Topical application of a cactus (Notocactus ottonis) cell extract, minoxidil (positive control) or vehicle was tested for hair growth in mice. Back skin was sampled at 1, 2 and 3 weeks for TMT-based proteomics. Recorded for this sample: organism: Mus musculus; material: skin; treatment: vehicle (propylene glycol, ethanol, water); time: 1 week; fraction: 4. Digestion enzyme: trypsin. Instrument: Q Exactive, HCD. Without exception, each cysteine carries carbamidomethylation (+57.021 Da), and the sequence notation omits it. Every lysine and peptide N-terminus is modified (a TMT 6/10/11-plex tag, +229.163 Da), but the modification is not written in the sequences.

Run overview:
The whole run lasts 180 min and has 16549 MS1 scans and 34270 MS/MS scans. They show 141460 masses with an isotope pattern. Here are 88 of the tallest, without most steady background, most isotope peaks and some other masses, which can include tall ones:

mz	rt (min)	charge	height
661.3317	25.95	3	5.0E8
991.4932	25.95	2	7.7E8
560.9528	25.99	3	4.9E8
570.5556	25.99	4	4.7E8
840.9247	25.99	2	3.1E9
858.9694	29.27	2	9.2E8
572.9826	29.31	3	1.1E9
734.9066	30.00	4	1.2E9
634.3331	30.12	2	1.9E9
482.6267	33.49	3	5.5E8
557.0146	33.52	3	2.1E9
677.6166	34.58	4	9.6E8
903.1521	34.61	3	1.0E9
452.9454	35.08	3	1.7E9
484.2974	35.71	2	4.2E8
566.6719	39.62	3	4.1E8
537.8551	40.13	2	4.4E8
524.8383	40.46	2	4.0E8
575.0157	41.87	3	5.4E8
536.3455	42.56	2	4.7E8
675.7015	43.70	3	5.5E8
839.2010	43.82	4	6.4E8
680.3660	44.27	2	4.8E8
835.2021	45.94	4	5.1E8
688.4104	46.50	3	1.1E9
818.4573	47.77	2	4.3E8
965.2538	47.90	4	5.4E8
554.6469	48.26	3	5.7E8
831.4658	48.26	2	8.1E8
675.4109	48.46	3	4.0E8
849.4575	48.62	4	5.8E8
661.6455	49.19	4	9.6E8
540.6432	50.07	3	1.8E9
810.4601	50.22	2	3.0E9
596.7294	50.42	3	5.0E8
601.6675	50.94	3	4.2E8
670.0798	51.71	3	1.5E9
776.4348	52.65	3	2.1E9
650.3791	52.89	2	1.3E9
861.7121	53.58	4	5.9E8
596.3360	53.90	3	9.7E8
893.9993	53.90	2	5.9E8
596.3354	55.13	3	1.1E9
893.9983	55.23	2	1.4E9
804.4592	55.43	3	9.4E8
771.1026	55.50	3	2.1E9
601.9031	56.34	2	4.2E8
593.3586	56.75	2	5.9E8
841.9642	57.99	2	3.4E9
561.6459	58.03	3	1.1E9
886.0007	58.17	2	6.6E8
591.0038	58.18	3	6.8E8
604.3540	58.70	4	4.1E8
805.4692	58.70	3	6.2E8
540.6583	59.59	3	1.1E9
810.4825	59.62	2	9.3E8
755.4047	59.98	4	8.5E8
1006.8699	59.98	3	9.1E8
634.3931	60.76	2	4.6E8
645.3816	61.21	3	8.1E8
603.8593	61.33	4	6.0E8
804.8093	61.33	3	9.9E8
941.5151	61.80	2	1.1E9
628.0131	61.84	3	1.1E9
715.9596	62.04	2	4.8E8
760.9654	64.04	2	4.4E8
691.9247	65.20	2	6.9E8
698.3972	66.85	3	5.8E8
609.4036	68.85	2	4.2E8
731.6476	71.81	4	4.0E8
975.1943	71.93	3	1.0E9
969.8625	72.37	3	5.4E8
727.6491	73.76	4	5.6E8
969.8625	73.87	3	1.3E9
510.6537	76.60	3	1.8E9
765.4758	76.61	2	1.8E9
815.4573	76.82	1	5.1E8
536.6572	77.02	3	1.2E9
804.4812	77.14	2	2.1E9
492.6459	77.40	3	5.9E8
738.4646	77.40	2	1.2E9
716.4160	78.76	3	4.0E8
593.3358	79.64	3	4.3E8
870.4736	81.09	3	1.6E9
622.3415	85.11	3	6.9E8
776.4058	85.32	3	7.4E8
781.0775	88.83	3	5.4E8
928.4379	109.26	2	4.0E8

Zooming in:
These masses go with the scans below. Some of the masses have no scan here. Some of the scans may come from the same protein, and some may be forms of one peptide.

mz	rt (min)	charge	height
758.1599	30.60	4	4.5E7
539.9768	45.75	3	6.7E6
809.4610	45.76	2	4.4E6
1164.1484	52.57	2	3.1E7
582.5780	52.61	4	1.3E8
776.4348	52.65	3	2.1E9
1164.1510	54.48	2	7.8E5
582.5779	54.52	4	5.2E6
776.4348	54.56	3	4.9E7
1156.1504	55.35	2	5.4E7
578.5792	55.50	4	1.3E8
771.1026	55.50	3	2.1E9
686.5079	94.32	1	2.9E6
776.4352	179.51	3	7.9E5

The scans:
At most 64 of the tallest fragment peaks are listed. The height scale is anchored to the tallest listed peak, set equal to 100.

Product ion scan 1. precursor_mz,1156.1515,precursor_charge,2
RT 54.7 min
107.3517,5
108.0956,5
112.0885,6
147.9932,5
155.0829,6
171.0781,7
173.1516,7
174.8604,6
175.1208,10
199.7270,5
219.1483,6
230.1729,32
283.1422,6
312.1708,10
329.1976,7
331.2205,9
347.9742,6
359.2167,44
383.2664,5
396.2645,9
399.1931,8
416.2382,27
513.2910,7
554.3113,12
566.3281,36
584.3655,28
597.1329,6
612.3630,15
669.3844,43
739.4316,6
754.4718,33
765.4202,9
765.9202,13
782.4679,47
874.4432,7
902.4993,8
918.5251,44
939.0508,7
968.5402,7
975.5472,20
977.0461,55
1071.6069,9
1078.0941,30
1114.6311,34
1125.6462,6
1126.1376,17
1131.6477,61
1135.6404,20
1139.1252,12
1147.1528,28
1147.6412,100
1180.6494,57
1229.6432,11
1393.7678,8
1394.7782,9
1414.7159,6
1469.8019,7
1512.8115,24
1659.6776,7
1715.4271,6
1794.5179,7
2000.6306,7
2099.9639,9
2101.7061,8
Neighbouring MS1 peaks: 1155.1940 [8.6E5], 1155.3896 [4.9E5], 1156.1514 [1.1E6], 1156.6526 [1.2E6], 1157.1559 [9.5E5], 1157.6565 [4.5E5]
Candidate peptides:
1. EGPVGLP(+15.99)GIDGRPGPIGPAGPR - moderate, 70%
Assignments: 1147.6412 (precursor-NH3(2+)); 1131.6477 (y12); 1180.6494 (b10); 977.0461 (y21(2+)); 782.4679 (b6); 359.2167 (b1); 918.5251 (y10); 669.3844 (b5); 566.3281 (y12(2+)); 1114.6311 (y12-NH3); 754.4718 (a6); 230.1729 (tag ion); 584.3655 (a4); 1147.1528 (precursor-H2O(2+)); 416.2382 (b2); 1512.8115 (y16-NH3); 612.3630 (b4); 765.9202 (b14-NH3(2+)); 554.3113 (y6); 1229.6432 (y13-NH3); 312.1708 (y3-NH3); 175.1208 (y1); 1394.7782 (b12 13C); 331.2205 (a1); 765.4202 (y16(2+)); 399.1931 (internal P(+15.99)GID); 1393.7678 (b12); 513.2910 (b3); 968.5402 (y21-NH3(2+)); 171.0781 (internal P(+15.99)G); 329.1976 (y3); 155.0829 (internal GP); 112.0885 (imm(R-NH3)); 283.1422 (internal GPAG)

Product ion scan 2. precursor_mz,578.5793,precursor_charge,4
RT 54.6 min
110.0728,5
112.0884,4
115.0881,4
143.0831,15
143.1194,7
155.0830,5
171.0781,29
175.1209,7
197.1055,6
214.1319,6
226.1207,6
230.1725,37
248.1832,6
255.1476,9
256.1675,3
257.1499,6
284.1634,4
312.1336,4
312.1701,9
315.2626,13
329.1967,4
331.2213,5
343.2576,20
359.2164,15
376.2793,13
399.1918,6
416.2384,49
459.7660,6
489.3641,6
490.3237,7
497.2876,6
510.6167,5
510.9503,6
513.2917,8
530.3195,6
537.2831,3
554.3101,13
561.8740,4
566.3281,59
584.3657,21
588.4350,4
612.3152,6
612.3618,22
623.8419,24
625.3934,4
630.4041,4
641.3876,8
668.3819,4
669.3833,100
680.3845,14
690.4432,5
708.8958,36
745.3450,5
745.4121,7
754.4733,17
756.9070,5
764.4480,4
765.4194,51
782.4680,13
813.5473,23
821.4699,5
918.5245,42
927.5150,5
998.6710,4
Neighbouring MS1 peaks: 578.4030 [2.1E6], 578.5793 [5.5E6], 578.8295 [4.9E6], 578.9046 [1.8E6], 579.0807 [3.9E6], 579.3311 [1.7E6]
Candidate peptides:
1. EGPVGLP(+15.99)GIDGRPGPIGPAGPR - strong, 90%
Assignments: 669.3833 (b5); 566.3281 (y12(2+)); 765.4194 (y16(2+)); 416.2384 (b2); 918.5245 (y10); 230.1725 (tag ion); 708.8958 (y15(2+)); 171.0781 (internal P(+15.99)G); 623.8419 (y13(2+)); 612.3618 (b4); 584.3657 (a4); 754.4733 (a6); 359.2164 (b1); 143.0831 (internal P(+15.99)G-CO); 680.3845 (y14(2+)); 554.3101 (y6); 782.4680 (b6); 255.1476 (y2-NH3); 312.1701 (y3-NH3); 641.3876 (a5); 513.2917 (b3); 175.1209 (y1); 510.9503 (y16(3+) 13C); 612.3152 (internal P(+15.99)GIDGR); 459.7660 (y10(2+)); 399.1918 (internal P(+15.99)GID); 497.2876 (y5); 214.1319 (internal GR); 226.1207 (internal GPA); 821.4699 (y9); 510.6167 (y16(3+)); 756.9070 (y16-NH3(2+)); 155.0830 (internal GP); 331.2213 (a1); 112.0884 (imm(R-NH3)); 284.1634 (internal GLP(+15.99)); 764.4480 (y8); 329.1967 (y3); 537.2831 (y6-NH3)

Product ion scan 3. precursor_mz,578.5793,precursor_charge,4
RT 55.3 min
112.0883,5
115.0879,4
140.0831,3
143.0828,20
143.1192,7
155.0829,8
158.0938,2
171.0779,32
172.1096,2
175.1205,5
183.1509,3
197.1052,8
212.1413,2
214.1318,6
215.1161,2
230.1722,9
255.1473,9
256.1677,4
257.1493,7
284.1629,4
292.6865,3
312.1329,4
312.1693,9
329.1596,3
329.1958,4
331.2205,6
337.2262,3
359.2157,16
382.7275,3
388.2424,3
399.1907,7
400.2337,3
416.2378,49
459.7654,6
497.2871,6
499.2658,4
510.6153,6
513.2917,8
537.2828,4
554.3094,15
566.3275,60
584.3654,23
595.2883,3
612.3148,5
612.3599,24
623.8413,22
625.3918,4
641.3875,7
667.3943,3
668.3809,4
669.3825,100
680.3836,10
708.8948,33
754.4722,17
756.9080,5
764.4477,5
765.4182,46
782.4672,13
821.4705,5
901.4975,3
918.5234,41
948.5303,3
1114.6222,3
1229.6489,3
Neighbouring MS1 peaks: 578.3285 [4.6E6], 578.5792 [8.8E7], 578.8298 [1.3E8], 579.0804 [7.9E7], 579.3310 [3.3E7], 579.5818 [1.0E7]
Same precursor as scan 2. The peaks in common include that scan's y10, y10(2+), y12(2+), y13(2+), y14(2+), y15(2+), y16(2+) and y16(3+).
Candidate peptides:
1. EGPVGLP(+15.99)GIDGRPGPIGPAGPR - strong, 90%
Assignments: 669.3825 (b5); 566.3275 (y12(2+)); 416.2378 (b2); 765.4182 (y16(2+)); 918.5234 (y10); 708.8948 (y15(2+)); 171.0779 (internal P(+15.99)G); 612.3599 (b4); 584.3654 (a4); 623.8413 (y13(2+)); 143.0828 (internal P(+15.99)G-CO); 754.4722 (a6); 359.2157 (b1); 554.3094 (y6); 782.4672 (b6); 680.3836 (y14(2+)); 230.1722 (tag ion); 255.1473 (y2-NH3); 312.1693 (y3-NH3); 513.2917 (b3); 155.0829 (internal GP); 641.3875 (a5); 399.1907 (internal P(+15.99)GID); 459.7654 (y10(2+)); 497.2871 (y5); 331.2205 (a1); 510.6153 (y16(3+)); 214.1318 (internal GR); 112.0883 (imm(R-NH3)); 612.3148 (internal P(+15.99)GIDGR); 764.4477 (y8); 756.9080 (y16-NH3(2+)); 175.1205 (y1); 821.4705 (y9); 284.1629 (internal GLP(+15.99)); 329.1958 (y3); 537.2828 (y6-NH3); 667.3943 (y7); 400.2337 (y4); 901.4975 (y10-NH3); 948.5303 (y20(2+)); 388.2424 (a2); 1229.6489 (y13-NH3); 382.7275 (y8(2+)); 329.1596 (internal DGR); 1114.6222 (y12-NH3); 158.0938 (y1-NH3)

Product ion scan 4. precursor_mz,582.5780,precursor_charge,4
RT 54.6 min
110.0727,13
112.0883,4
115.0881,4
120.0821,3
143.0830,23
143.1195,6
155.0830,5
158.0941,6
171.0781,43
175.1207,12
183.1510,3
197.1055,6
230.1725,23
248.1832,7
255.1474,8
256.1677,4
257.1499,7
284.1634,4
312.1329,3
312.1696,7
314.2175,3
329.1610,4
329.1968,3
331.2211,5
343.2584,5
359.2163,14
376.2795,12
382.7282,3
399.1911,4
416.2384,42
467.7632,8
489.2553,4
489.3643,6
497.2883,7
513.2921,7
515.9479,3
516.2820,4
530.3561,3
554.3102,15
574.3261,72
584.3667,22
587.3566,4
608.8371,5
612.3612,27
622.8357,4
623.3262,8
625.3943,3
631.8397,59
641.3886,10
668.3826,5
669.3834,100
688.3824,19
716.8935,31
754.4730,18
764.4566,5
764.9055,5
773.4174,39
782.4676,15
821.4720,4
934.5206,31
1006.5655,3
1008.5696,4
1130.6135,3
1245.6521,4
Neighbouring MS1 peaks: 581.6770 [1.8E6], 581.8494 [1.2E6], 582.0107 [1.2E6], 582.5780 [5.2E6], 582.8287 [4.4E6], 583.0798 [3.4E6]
Against scan 2, this peptide measures about 15.99 Da heavier. Shared peaks include scan 2's b5, b6, y1, y3, y5, y6, y8 and y9. Moved by the same mass, divided by the ion's charge: that scan's y10 to 934.5206, y10(2+) to 467.7632, y12(2+) to 574.3261, y13(2+) to 631.8397, y14(2+) to 688.3824.
Candidate peptides:
1. EGPVGLP(+15.99)GIDGRP(+15.99)GPIGPAGPR - strong, 90%
Assignments: 669.3834 (b5); 574.3261 (y12(2+)); 631.8397 (y13(2+)); 171.0781 (internal P(+15.99)G); 416.2384 (b2); 773.4174 (y16(2+)); 716.8935 (y15(2+)); 934.5206 (y10); 612.3612 (b4); 230.1725 (tag ion); 143.0830 (internal P(+15.99)G-CO); 584.3667 (a4); 688.3824 (y14(2+)); 754.4730 (a6); 554.3102 (y6); 782.4676 (b6); 359.2163 (b1); 175.1207 (y1); 641.3886 (a5); 255.1474 (y2-NH3); 467.7632 (y10(2+)); 623.3262 (y13-NH3(2+)); 312.1696 (y3-NH3); 513.2921 (b3); 497.2883 (y5); 158.0941 (y1-NH3); 155.0830 (internal GP); 331.2211 (a1); 764.4566 (y8); 764.9055 (y16-NH3(2+)); 284.1634 (internal GLP(+15.99)); 329.1610 (internal DGR); 622.8357 (y13-H2O(2+)); 399.1911 (internal P(+15.99)GID); 112.0883 (imm(R-NH3)); 1245.6521 (y13-NH3); 821.4720 (y9); 516.2820 (y16(3+) 13C); 329.1968 (y3); 382.7282 (y8(2+)); 1130.6135 (y12-NH3); 515.9479 (y16(3+))

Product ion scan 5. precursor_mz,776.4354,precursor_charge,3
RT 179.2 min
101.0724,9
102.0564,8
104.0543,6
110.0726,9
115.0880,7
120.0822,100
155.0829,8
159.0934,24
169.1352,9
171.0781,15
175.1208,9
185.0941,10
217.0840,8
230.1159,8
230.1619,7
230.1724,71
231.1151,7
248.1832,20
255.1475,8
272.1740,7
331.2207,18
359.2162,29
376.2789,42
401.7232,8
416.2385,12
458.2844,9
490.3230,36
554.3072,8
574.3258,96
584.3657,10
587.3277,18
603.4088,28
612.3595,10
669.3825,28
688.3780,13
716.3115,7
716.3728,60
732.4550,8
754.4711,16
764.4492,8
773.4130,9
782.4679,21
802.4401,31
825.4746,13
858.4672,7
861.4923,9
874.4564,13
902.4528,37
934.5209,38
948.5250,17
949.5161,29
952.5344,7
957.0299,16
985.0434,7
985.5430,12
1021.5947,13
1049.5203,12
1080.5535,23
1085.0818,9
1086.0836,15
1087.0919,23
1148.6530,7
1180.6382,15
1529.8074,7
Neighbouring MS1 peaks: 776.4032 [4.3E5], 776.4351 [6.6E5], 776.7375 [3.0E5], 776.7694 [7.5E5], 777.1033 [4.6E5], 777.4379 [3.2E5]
Same neutral mass as scan 4, in a different charge state, but 125 min later. The peaks in common include scan 4's b6, y1, y6, y8, y10, y12(2+), y14(2+) and y16(2+).
Candidate peptides:
1. EGPVGLP(+15.99)GIDGRP(+15.99)GPIGPAGPR - moderate, 70%
Assignments: 574.3258 (y12(2+)); 230.1724 (tag ion); 934.5209 (y10); 359.2162 (b1); 669.3825 (b5); 782.4679 (b6); 331.2207 (a1); 754.4711 (a6); 1180.6382 (b10); 688.3780 (y14(2+)); 985.5430 (y21(2+) 13C); 416.2385 (b2); 584.3657 (a4); 612.3595 (b4); 773.4130 (y16(2+)); 175.1208 (y1); 255.1475 (y2-NH3); 554.3072 (y6); 764.4492 (y8); 102.0564 (imm(E)); 858.4672 (y18(2+)); 985.0434 (y21(2+)); 952.5344 (b8); 272.1740 (y2)

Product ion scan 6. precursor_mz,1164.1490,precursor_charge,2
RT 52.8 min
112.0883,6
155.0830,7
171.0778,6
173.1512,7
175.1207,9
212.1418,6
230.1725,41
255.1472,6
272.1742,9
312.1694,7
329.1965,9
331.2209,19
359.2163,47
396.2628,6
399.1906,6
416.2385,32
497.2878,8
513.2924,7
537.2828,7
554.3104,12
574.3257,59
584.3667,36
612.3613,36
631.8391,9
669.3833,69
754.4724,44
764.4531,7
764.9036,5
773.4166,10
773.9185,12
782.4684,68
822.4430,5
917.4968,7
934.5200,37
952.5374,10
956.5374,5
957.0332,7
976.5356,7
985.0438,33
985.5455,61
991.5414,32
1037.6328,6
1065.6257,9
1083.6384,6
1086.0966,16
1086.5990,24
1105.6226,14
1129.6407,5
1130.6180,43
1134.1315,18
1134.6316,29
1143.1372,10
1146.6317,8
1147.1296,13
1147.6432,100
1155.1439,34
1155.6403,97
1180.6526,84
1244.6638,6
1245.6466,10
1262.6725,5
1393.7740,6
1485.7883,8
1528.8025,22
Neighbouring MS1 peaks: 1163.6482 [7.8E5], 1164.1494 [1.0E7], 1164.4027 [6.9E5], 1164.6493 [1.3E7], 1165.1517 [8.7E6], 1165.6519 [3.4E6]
Same neutral mass as scan 4, in a different charge state, but 2 min earlier. Shared peaks include scan 4's y3, y5, y6, y8, y10, y12(2+), y13(2+) and y16(2+).
Candidate peptides:
1. EGPVGLP(+15.99)GIDGRP(+15.99)GPIGPAGPR - moderate, 70%
Assignments: 1147.6432 (y12); 1155.6403 (precursor-NH3(2+)); 1180.6526 (b10); 669.3833 (b5); 782.4684 (b6); 985.5455 (y21(2+) 13C); 574.3257 (y12(2+)); 359.2163 (b1); 754.4724 (a6); 1130.6180 (y12-NH3); 230.1725 (tag ion); 934.5200 (y10); 612.3613 (b4); 584.3667 (a4); 1155.1439 (precursor-H2O(2+)); 985.0438 (y21(2+)); 416.2385 (b2); 991.5414 (b19-NH3(2+)); 1528.8025 (y16-NH3); 331.2209 (a1); 554.3104 (y6); 773.9185 (b14-NH3(2+)); 773.4166 (y16(2+)); 952.5374 (b8); 1245.6466 (y13-NH3); 175.1207 (y1); 631.8391 (y13(2+)); 272.1742 (y2); 329.1965 (y3); 1065.6257 (b9); 497.2878 (y5); 513.2924 (b3); 764.4531 (y8); 155.0830 (internal GP); 976.5356 (y21-NH3(2+)); 312.1694 (y3-NH3); 957.0332 (y20(2+) 13C); 917.4968 (y10-NH3); 537.2828 (y6-NH3); 1244.6638 (y13-H2O); 255.1472 (y2-NH3); 1037.6328 (a9); 1393.7740 (b12); 171.0778 (internal P(+15.99)G); 399.1906 (internal P(+15.99)GID); 112.0883 (imm(R-NH3)); 822.4430 (b15-NH3(2+)); 764.9036 (y16-NH3(2+)); 1262.6725 (y13); 956.5374 (y20(2+))

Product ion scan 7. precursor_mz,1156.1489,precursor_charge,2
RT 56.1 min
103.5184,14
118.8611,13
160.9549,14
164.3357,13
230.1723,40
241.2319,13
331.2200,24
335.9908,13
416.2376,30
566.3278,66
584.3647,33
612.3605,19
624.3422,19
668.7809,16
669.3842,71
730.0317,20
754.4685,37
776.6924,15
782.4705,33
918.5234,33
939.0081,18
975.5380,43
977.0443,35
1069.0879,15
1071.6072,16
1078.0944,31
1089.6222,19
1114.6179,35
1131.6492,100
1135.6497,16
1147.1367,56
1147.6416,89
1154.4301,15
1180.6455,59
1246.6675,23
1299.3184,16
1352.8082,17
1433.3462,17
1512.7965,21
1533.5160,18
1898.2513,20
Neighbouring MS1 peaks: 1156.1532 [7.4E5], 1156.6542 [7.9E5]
Candidate peptides:
1. EGPVGLP(+15.99)GIDGRPGPIGPAGPR - very weak, 35%
Assignments: 1131.6492 (y12); 1147.6416 (precursor-NH3(2+)); 669.3842 (b5); 566.3278 (y12(2+)); 1180.6455 (b10); 1147.1367 (precursor-H2O(2+)); 230.1723 (tag ion); 754.4685 (a6); 1114.6179 (y12-NH3); 977.0443 (y21(2+)); 782.4705 (b6); 584.3647 (a4); 918.5234 (y10); 416.2376 (b2); 331.2200 (a1); 1246.6675 (y13); 1512.7965 (y16-NH3); 612.3605 (b4); 1069.0879 (b21(2+))

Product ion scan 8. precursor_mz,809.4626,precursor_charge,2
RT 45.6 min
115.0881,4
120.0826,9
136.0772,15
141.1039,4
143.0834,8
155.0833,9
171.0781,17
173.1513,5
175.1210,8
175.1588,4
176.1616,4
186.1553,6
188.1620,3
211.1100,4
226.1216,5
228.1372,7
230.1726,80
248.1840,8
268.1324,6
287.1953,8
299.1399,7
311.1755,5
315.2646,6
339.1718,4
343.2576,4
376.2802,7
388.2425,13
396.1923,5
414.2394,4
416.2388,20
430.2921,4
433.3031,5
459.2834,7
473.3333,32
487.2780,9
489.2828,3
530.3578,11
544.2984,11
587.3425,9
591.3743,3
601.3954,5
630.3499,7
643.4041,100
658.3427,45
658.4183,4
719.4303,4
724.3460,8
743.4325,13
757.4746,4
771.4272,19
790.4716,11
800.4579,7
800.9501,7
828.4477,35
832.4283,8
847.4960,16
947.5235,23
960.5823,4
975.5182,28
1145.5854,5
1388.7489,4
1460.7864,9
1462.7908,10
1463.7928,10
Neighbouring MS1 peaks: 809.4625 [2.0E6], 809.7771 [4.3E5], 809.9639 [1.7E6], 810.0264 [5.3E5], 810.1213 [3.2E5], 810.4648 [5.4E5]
Candidate peptides:
1. GEAGNIGFP(+15.99)GPK - strong, 90%
Assignments: 643.4041 (y4); 230.1726 (tag ion); 658.3427 (b5); 828.4477 (b7); 473.3333 (y2); 975.5182 (b8); 947.5235 (a8); 416.2388 (b2); 771.4272 (b6); 171.0781 (internal P(+15.99)G); 847.4960 (y6); 743.4325 (a6); 388.2425 (a2); 790.4716 (y5); 544.2984 (b4); 530.3578 (y3); 487.2780 (b3); 155.0833 (internal GP); 120.0826 (imm(F)); 287.1953 (b1); 143.0834 (internal P(+15.99)G-CO); 800.9501 (precursor-NH3(2+)); 630.3499 (a5); 459.2834 (a3); 228.1372 (internal NI); 800.4579 (precursor-H2O(2+)); 376.2802 (y1); 268.1324 (internal P(+15.99)GP); 1145.5854 (b10); 960.5823 (y7)

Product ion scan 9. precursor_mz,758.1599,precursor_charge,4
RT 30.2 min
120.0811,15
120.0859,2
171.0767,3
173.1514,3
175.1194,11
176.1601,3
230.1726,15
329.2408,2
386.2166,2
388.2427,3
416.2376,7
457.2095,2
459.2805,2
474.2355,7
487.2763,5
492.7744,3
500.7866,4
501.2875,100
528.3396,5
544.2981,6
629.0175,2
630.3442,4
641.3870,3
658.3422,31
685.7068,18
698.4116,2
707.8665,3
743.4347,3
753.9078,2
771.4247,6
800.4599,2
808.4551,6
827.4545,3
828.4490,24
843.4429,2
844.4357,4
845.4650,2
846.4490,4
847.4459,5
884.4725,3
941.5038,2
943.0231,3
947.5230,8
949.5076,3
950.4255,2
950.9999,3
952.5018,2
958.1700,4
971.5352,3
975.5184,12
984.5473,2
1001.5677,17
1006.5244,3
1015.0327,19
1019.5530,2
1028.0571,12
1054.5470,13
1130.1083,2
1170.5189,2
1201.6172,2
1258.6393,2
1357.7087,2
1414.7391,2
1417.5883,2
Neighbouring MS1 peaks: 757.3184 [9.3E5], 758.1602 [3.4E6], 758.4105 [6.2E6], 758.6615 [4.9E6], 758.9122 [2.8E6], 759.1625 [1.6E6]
Compared with scan 8, the neutral mass is about 1411.70 Da heavier. The peaks in common include scan 8's b2, b3, b4, b5, b6, b7 and b8.
Candidate peptides:
1. GEAGNIGFP(+15.99)GP(+15.99)KGPSGDP(+15.99)GKP(+15.99)GER - moderate, 75%
Assignments: 501.2875 (y7(2+)); 658.3422 (b5); 828.4490 (b7); 1015.0327 (b17(2+)); 685.7068 (y16(3+)); 1001.5677 (y7); 230.1726 (tag ion); 120.0811 (imm(F)); 1028.0571 (y16(2+)); 975.5184 (b8); 175.1194 (y1); 947.5230 (a8); 474.2355 (y4); 416.2376 (b2); 544.2981 (b4); 771.4247 (b6); 808.4551 (b12(2+)); 528.3396 (internal GP(+15.99)K); 487.2763 (b3); 630.3442 (a5); 492.7744 (y7-NH3(2+)); 827.4545 (internal P(+15.99)GKP(+15.99)GE); 971.5352 (y15(2+)); 641.3870 (internal P(+15.99)GP(+15.99)K); 743.4347 (a6); 943.0231 (y14(2+)); 171.0767 (internal P(+15.99)G); 1006.5244 (b17-NH3(2+)); 707.8665 (y12(2+)); 388.2427 (a2); 457.2095 (y4-NH3); 1019.5530 (y16-NH3(2+)); 1130.1083 (y18(2+)); 629.0175 (y14(3+)); 984.5473 (y7-NH3); 1258.6393 (b11); 753.9078 (precursor-NH3(4+)); 698.4116 (internal P(+15.99)GP(+15.99)KG); 952.5018 (b23(3+)); 800.4599 (a7); 1357.7087 (y11); 459.2805 (a3)

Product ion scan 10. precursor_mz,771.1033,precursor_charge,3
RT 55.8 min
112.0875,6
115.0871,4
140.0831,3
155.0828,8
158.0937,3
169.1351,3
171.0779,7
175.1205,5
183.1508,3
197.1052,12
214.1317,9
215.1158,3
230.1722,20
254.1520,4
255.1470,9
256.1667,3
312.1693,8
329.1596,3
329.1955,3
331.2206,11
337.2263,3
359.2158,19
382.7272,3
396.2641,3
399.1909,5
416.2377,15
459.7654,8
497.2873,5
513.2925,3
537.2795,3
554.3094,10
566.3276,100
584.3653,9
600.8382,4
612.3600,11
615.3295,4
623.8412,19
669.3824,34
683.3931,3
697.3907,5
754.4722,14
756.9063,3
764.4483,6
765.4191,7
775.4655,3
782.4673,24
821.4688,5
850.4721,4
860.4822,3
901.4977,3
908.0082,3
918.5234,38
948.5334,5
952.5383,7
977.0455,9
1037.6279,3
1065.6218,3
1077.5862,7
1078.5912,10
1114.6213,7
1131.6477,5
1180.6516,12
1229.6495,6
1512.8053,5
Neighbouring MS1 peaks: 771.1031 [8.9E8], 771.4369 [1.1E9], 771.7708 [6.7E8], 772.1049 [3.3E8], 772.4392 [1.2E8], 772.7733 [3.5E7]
Same neutral mass as scan 2, in a different charge state. The peaks in common include that scan's y6, y8, y9, y10, y10(2+), y12(2+), y13(2+) and y16(2+).
Candidate peptides:
1. EGPVGLP(+15.99)GIDGRPGPIGPAGPR - moderate, 75%
Assignments: 566.3276 (y12(2+)); 918.5234 (y10); 669.3824 (b5); 782.4673 (b6); 230.1722 (tag ion); 359.2158 (b1); 623.8412 (y13(2+)); 416.2377 (b2); 754.4722 (a6); 1180.6516 (b10); 331.2206 (a1); 612.3600 (b4); 554.3094 (y6); 584.3653 (a4); 214.1317 (internal GR); 977.0455 (y21(2+)); 255.1470 (y2-NH3); 155.0828 (internal GP); 312.1693 (y3-NH3); 459.7654 (y10(2+)); 171.0779 (internal P(+15.99)G); 765.4191 (y16(2+)); 952.5383 (b8); 1114.6213 (y12-NH3); 1229.6495 (y13-NH3); 764.4483 (y8); 112.0875 (imm(R-NH3)); 175.1205 (y1); 1131.6477 (y12); 821.4688 (y9); 497.2873 (y5); 399.1909 (internal P(+15.99)GID); 1512.8053 (y16-NH3); 697.3907 (b12(2+)); 948.5334 (y20(2+)); 615.3295 (y13-NH3(2+)); 850.4721 (y18(2+)); 254.1520 (internal GPV); 1065.6218 (b9); 158.0937 (y1-NH3); 1037.6279 (a9); 513.2925 (b3); 537.2795 (y6-NH3); 329.1955 (y3); 901.4977 (y10-NH3); 908.0082 (b17(2+)); 756.9063 (y16-NH3(2+)); 382.7272 (y8(2+)); 329.1596 (internal DGR)

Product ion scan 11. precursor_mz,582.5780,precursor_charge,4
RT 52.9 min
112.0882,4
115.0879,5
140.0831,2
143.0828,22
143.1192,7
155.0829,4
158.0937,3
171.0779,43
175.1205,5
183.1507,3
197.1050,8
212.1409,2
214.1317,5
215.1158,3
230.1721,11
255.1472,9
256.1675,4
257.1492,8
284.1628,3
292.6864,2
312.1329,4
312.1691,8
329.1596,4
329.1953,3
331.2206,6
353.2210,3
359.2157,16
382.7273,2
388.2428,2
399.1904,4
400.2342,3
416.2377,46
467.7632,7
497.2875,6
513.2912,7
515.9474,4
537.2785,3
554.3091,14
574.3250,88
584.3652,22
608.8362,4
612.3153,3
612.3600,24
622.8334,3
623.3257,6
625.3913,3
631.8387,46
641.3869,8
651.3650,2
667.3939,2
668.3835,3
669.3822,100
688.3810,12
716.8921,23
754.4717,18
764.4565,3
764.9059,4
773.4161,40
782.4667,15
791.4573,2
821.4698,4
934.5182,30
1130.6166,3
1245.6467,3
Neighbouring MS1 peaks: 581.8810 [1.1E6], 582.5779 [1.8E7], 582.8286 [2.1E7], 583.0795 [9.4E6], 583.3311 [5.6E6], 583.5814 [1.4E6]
The same precursor as scan 4, but 2 min earlier. The peaks in common include scan 4's y10, y10(2+), y12(2+), y13(2+), y14(2+), y15(2+), y16(2+) and y16(3+).
Candidate peptides:
1. EGPVGLP(+15.99)GIDGRP(+15.99)GPIGPAGPR - strong, 90%
Assignments: 669.3822 (b5); 574.3250 (y12(2+)); 416.2377 (b2); 631.8387 (y13(2+)); 171.0779 (internal P(+15.99)G); 773.4161 (y16(2+)); 934.5182 (y10); 612.3600 (b4); 716.8921 (y15(2+)); 143.0828 (internal P(+15.99)G-CO); 584.3652 (a4); 754.4717 (a6); 359.2157 (b1); 782.4667 (b6); 554.3091 (y6); 688.3810 (y14(2+)); 230.1721 (tag ion); 255.1472 (y2-NH3); 312.1691 (y3-NH3); 641.3869 (a5); 467.7632 (y10(2+)); 513.2912 (b3); 623.3257 (y13-NH3(2+)); 497.2875 (y5); 331.2206 (a1); 175.1205 (y1); 214.1317 (internal GR); 764.9059 (y16-NH3(2+)); 399.1904 (internal P(+15.99)GID); 155.0829 (internal GP); 515.9474 (y16(3+)); 821.4698 (y9); 329.1596 (internal DGR); 112.0882 (imm(R-NH3)); 329.1953 (y3); 284.1628 (internal GLP(+15.99)); 537.2785 (y6-NH3); 1245.6467 (y13-NH3); 1130.6166 (y12-NH3); 400.2342 (y4); 612.3153 (internal P(+15.99)GIDGR); 622.8334 (y13-H2O(2+)); 158.0937 (y1-NH3); 667.3939 (y7); 388.2428 (a2); 651.3650 (b5-H2O); 382.7273 (y8(2+))

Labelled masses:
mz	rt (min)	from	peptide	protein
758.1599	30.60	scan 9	GEAGNIGFP(+15.99)GP(+15.99)KGPSGDP(+15.99)GKP(+15.99)GER (uncertain)	Col1a2, if the peptide is right
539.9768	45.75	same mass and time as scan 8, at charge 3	GEAGNIGFP(+15.99)GPK	Col1a2
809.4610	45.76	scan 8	GEAGNIGFP(+15.99)GPK	Col1a2
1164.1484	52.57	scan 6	EGPVGLP(+15.99)GIDGRP(+15.99)GPIGPAGPR (uncertain)	Col1a2, if the peptide is right
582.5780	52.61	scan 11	EGPVGLP(+15.99)GIDGRP(+15.99)GPIGPAGPR	Col1a2
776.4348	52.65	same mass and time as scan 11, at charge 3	EGPVGLP(+15.99)GIDGRP(+15.99)GPIGPAGPR	Col1a2
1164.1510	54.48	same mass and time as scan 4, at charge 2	EGPVGLP(+15.99)GIDGRP(+15.99)GPIGPAGPR	Col1a2
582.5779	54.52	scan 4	EGPVGLP(+15.99)GIDGRP(+15.99)GPIGPAGPR	Col1a2
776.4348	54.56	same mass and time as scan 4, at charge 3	EGPVGLP(+15.99)GIDGRP(+15.99)GPIGPAGPR	Col1a2
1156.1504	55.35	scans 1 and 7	EGPVGLP(+15.99)GIDGRPGPIGPAGPR (uncertain)	Col1a2, if the peptide is right
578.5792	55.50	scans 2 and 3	EGPVGLP(+15.99)GIDGRPGPIGPAGPR	Col1a2
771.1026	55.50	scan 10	EGPVGLP(+15.99)GIDGRPGPIGPAGPR (uncertain)	Col1a2, if the peptide is right
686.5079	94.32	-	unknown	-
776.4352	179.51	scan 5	EGPVGLP(+15.99)GIDGRP(+15.99)GPIGPAGPR (uncertain)	Col1a2, if the peptide is right

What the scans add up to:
- Scans 2, 3, 4, 8 and 11: 2 peptides of Collagen alpha-2(I) chain (Col1a2, Q01149, Mus musculus). These scans cover residues 471-504 of its 1372 residues. Scans 1, 5, 6, 7, 9 and 10 may belong here too.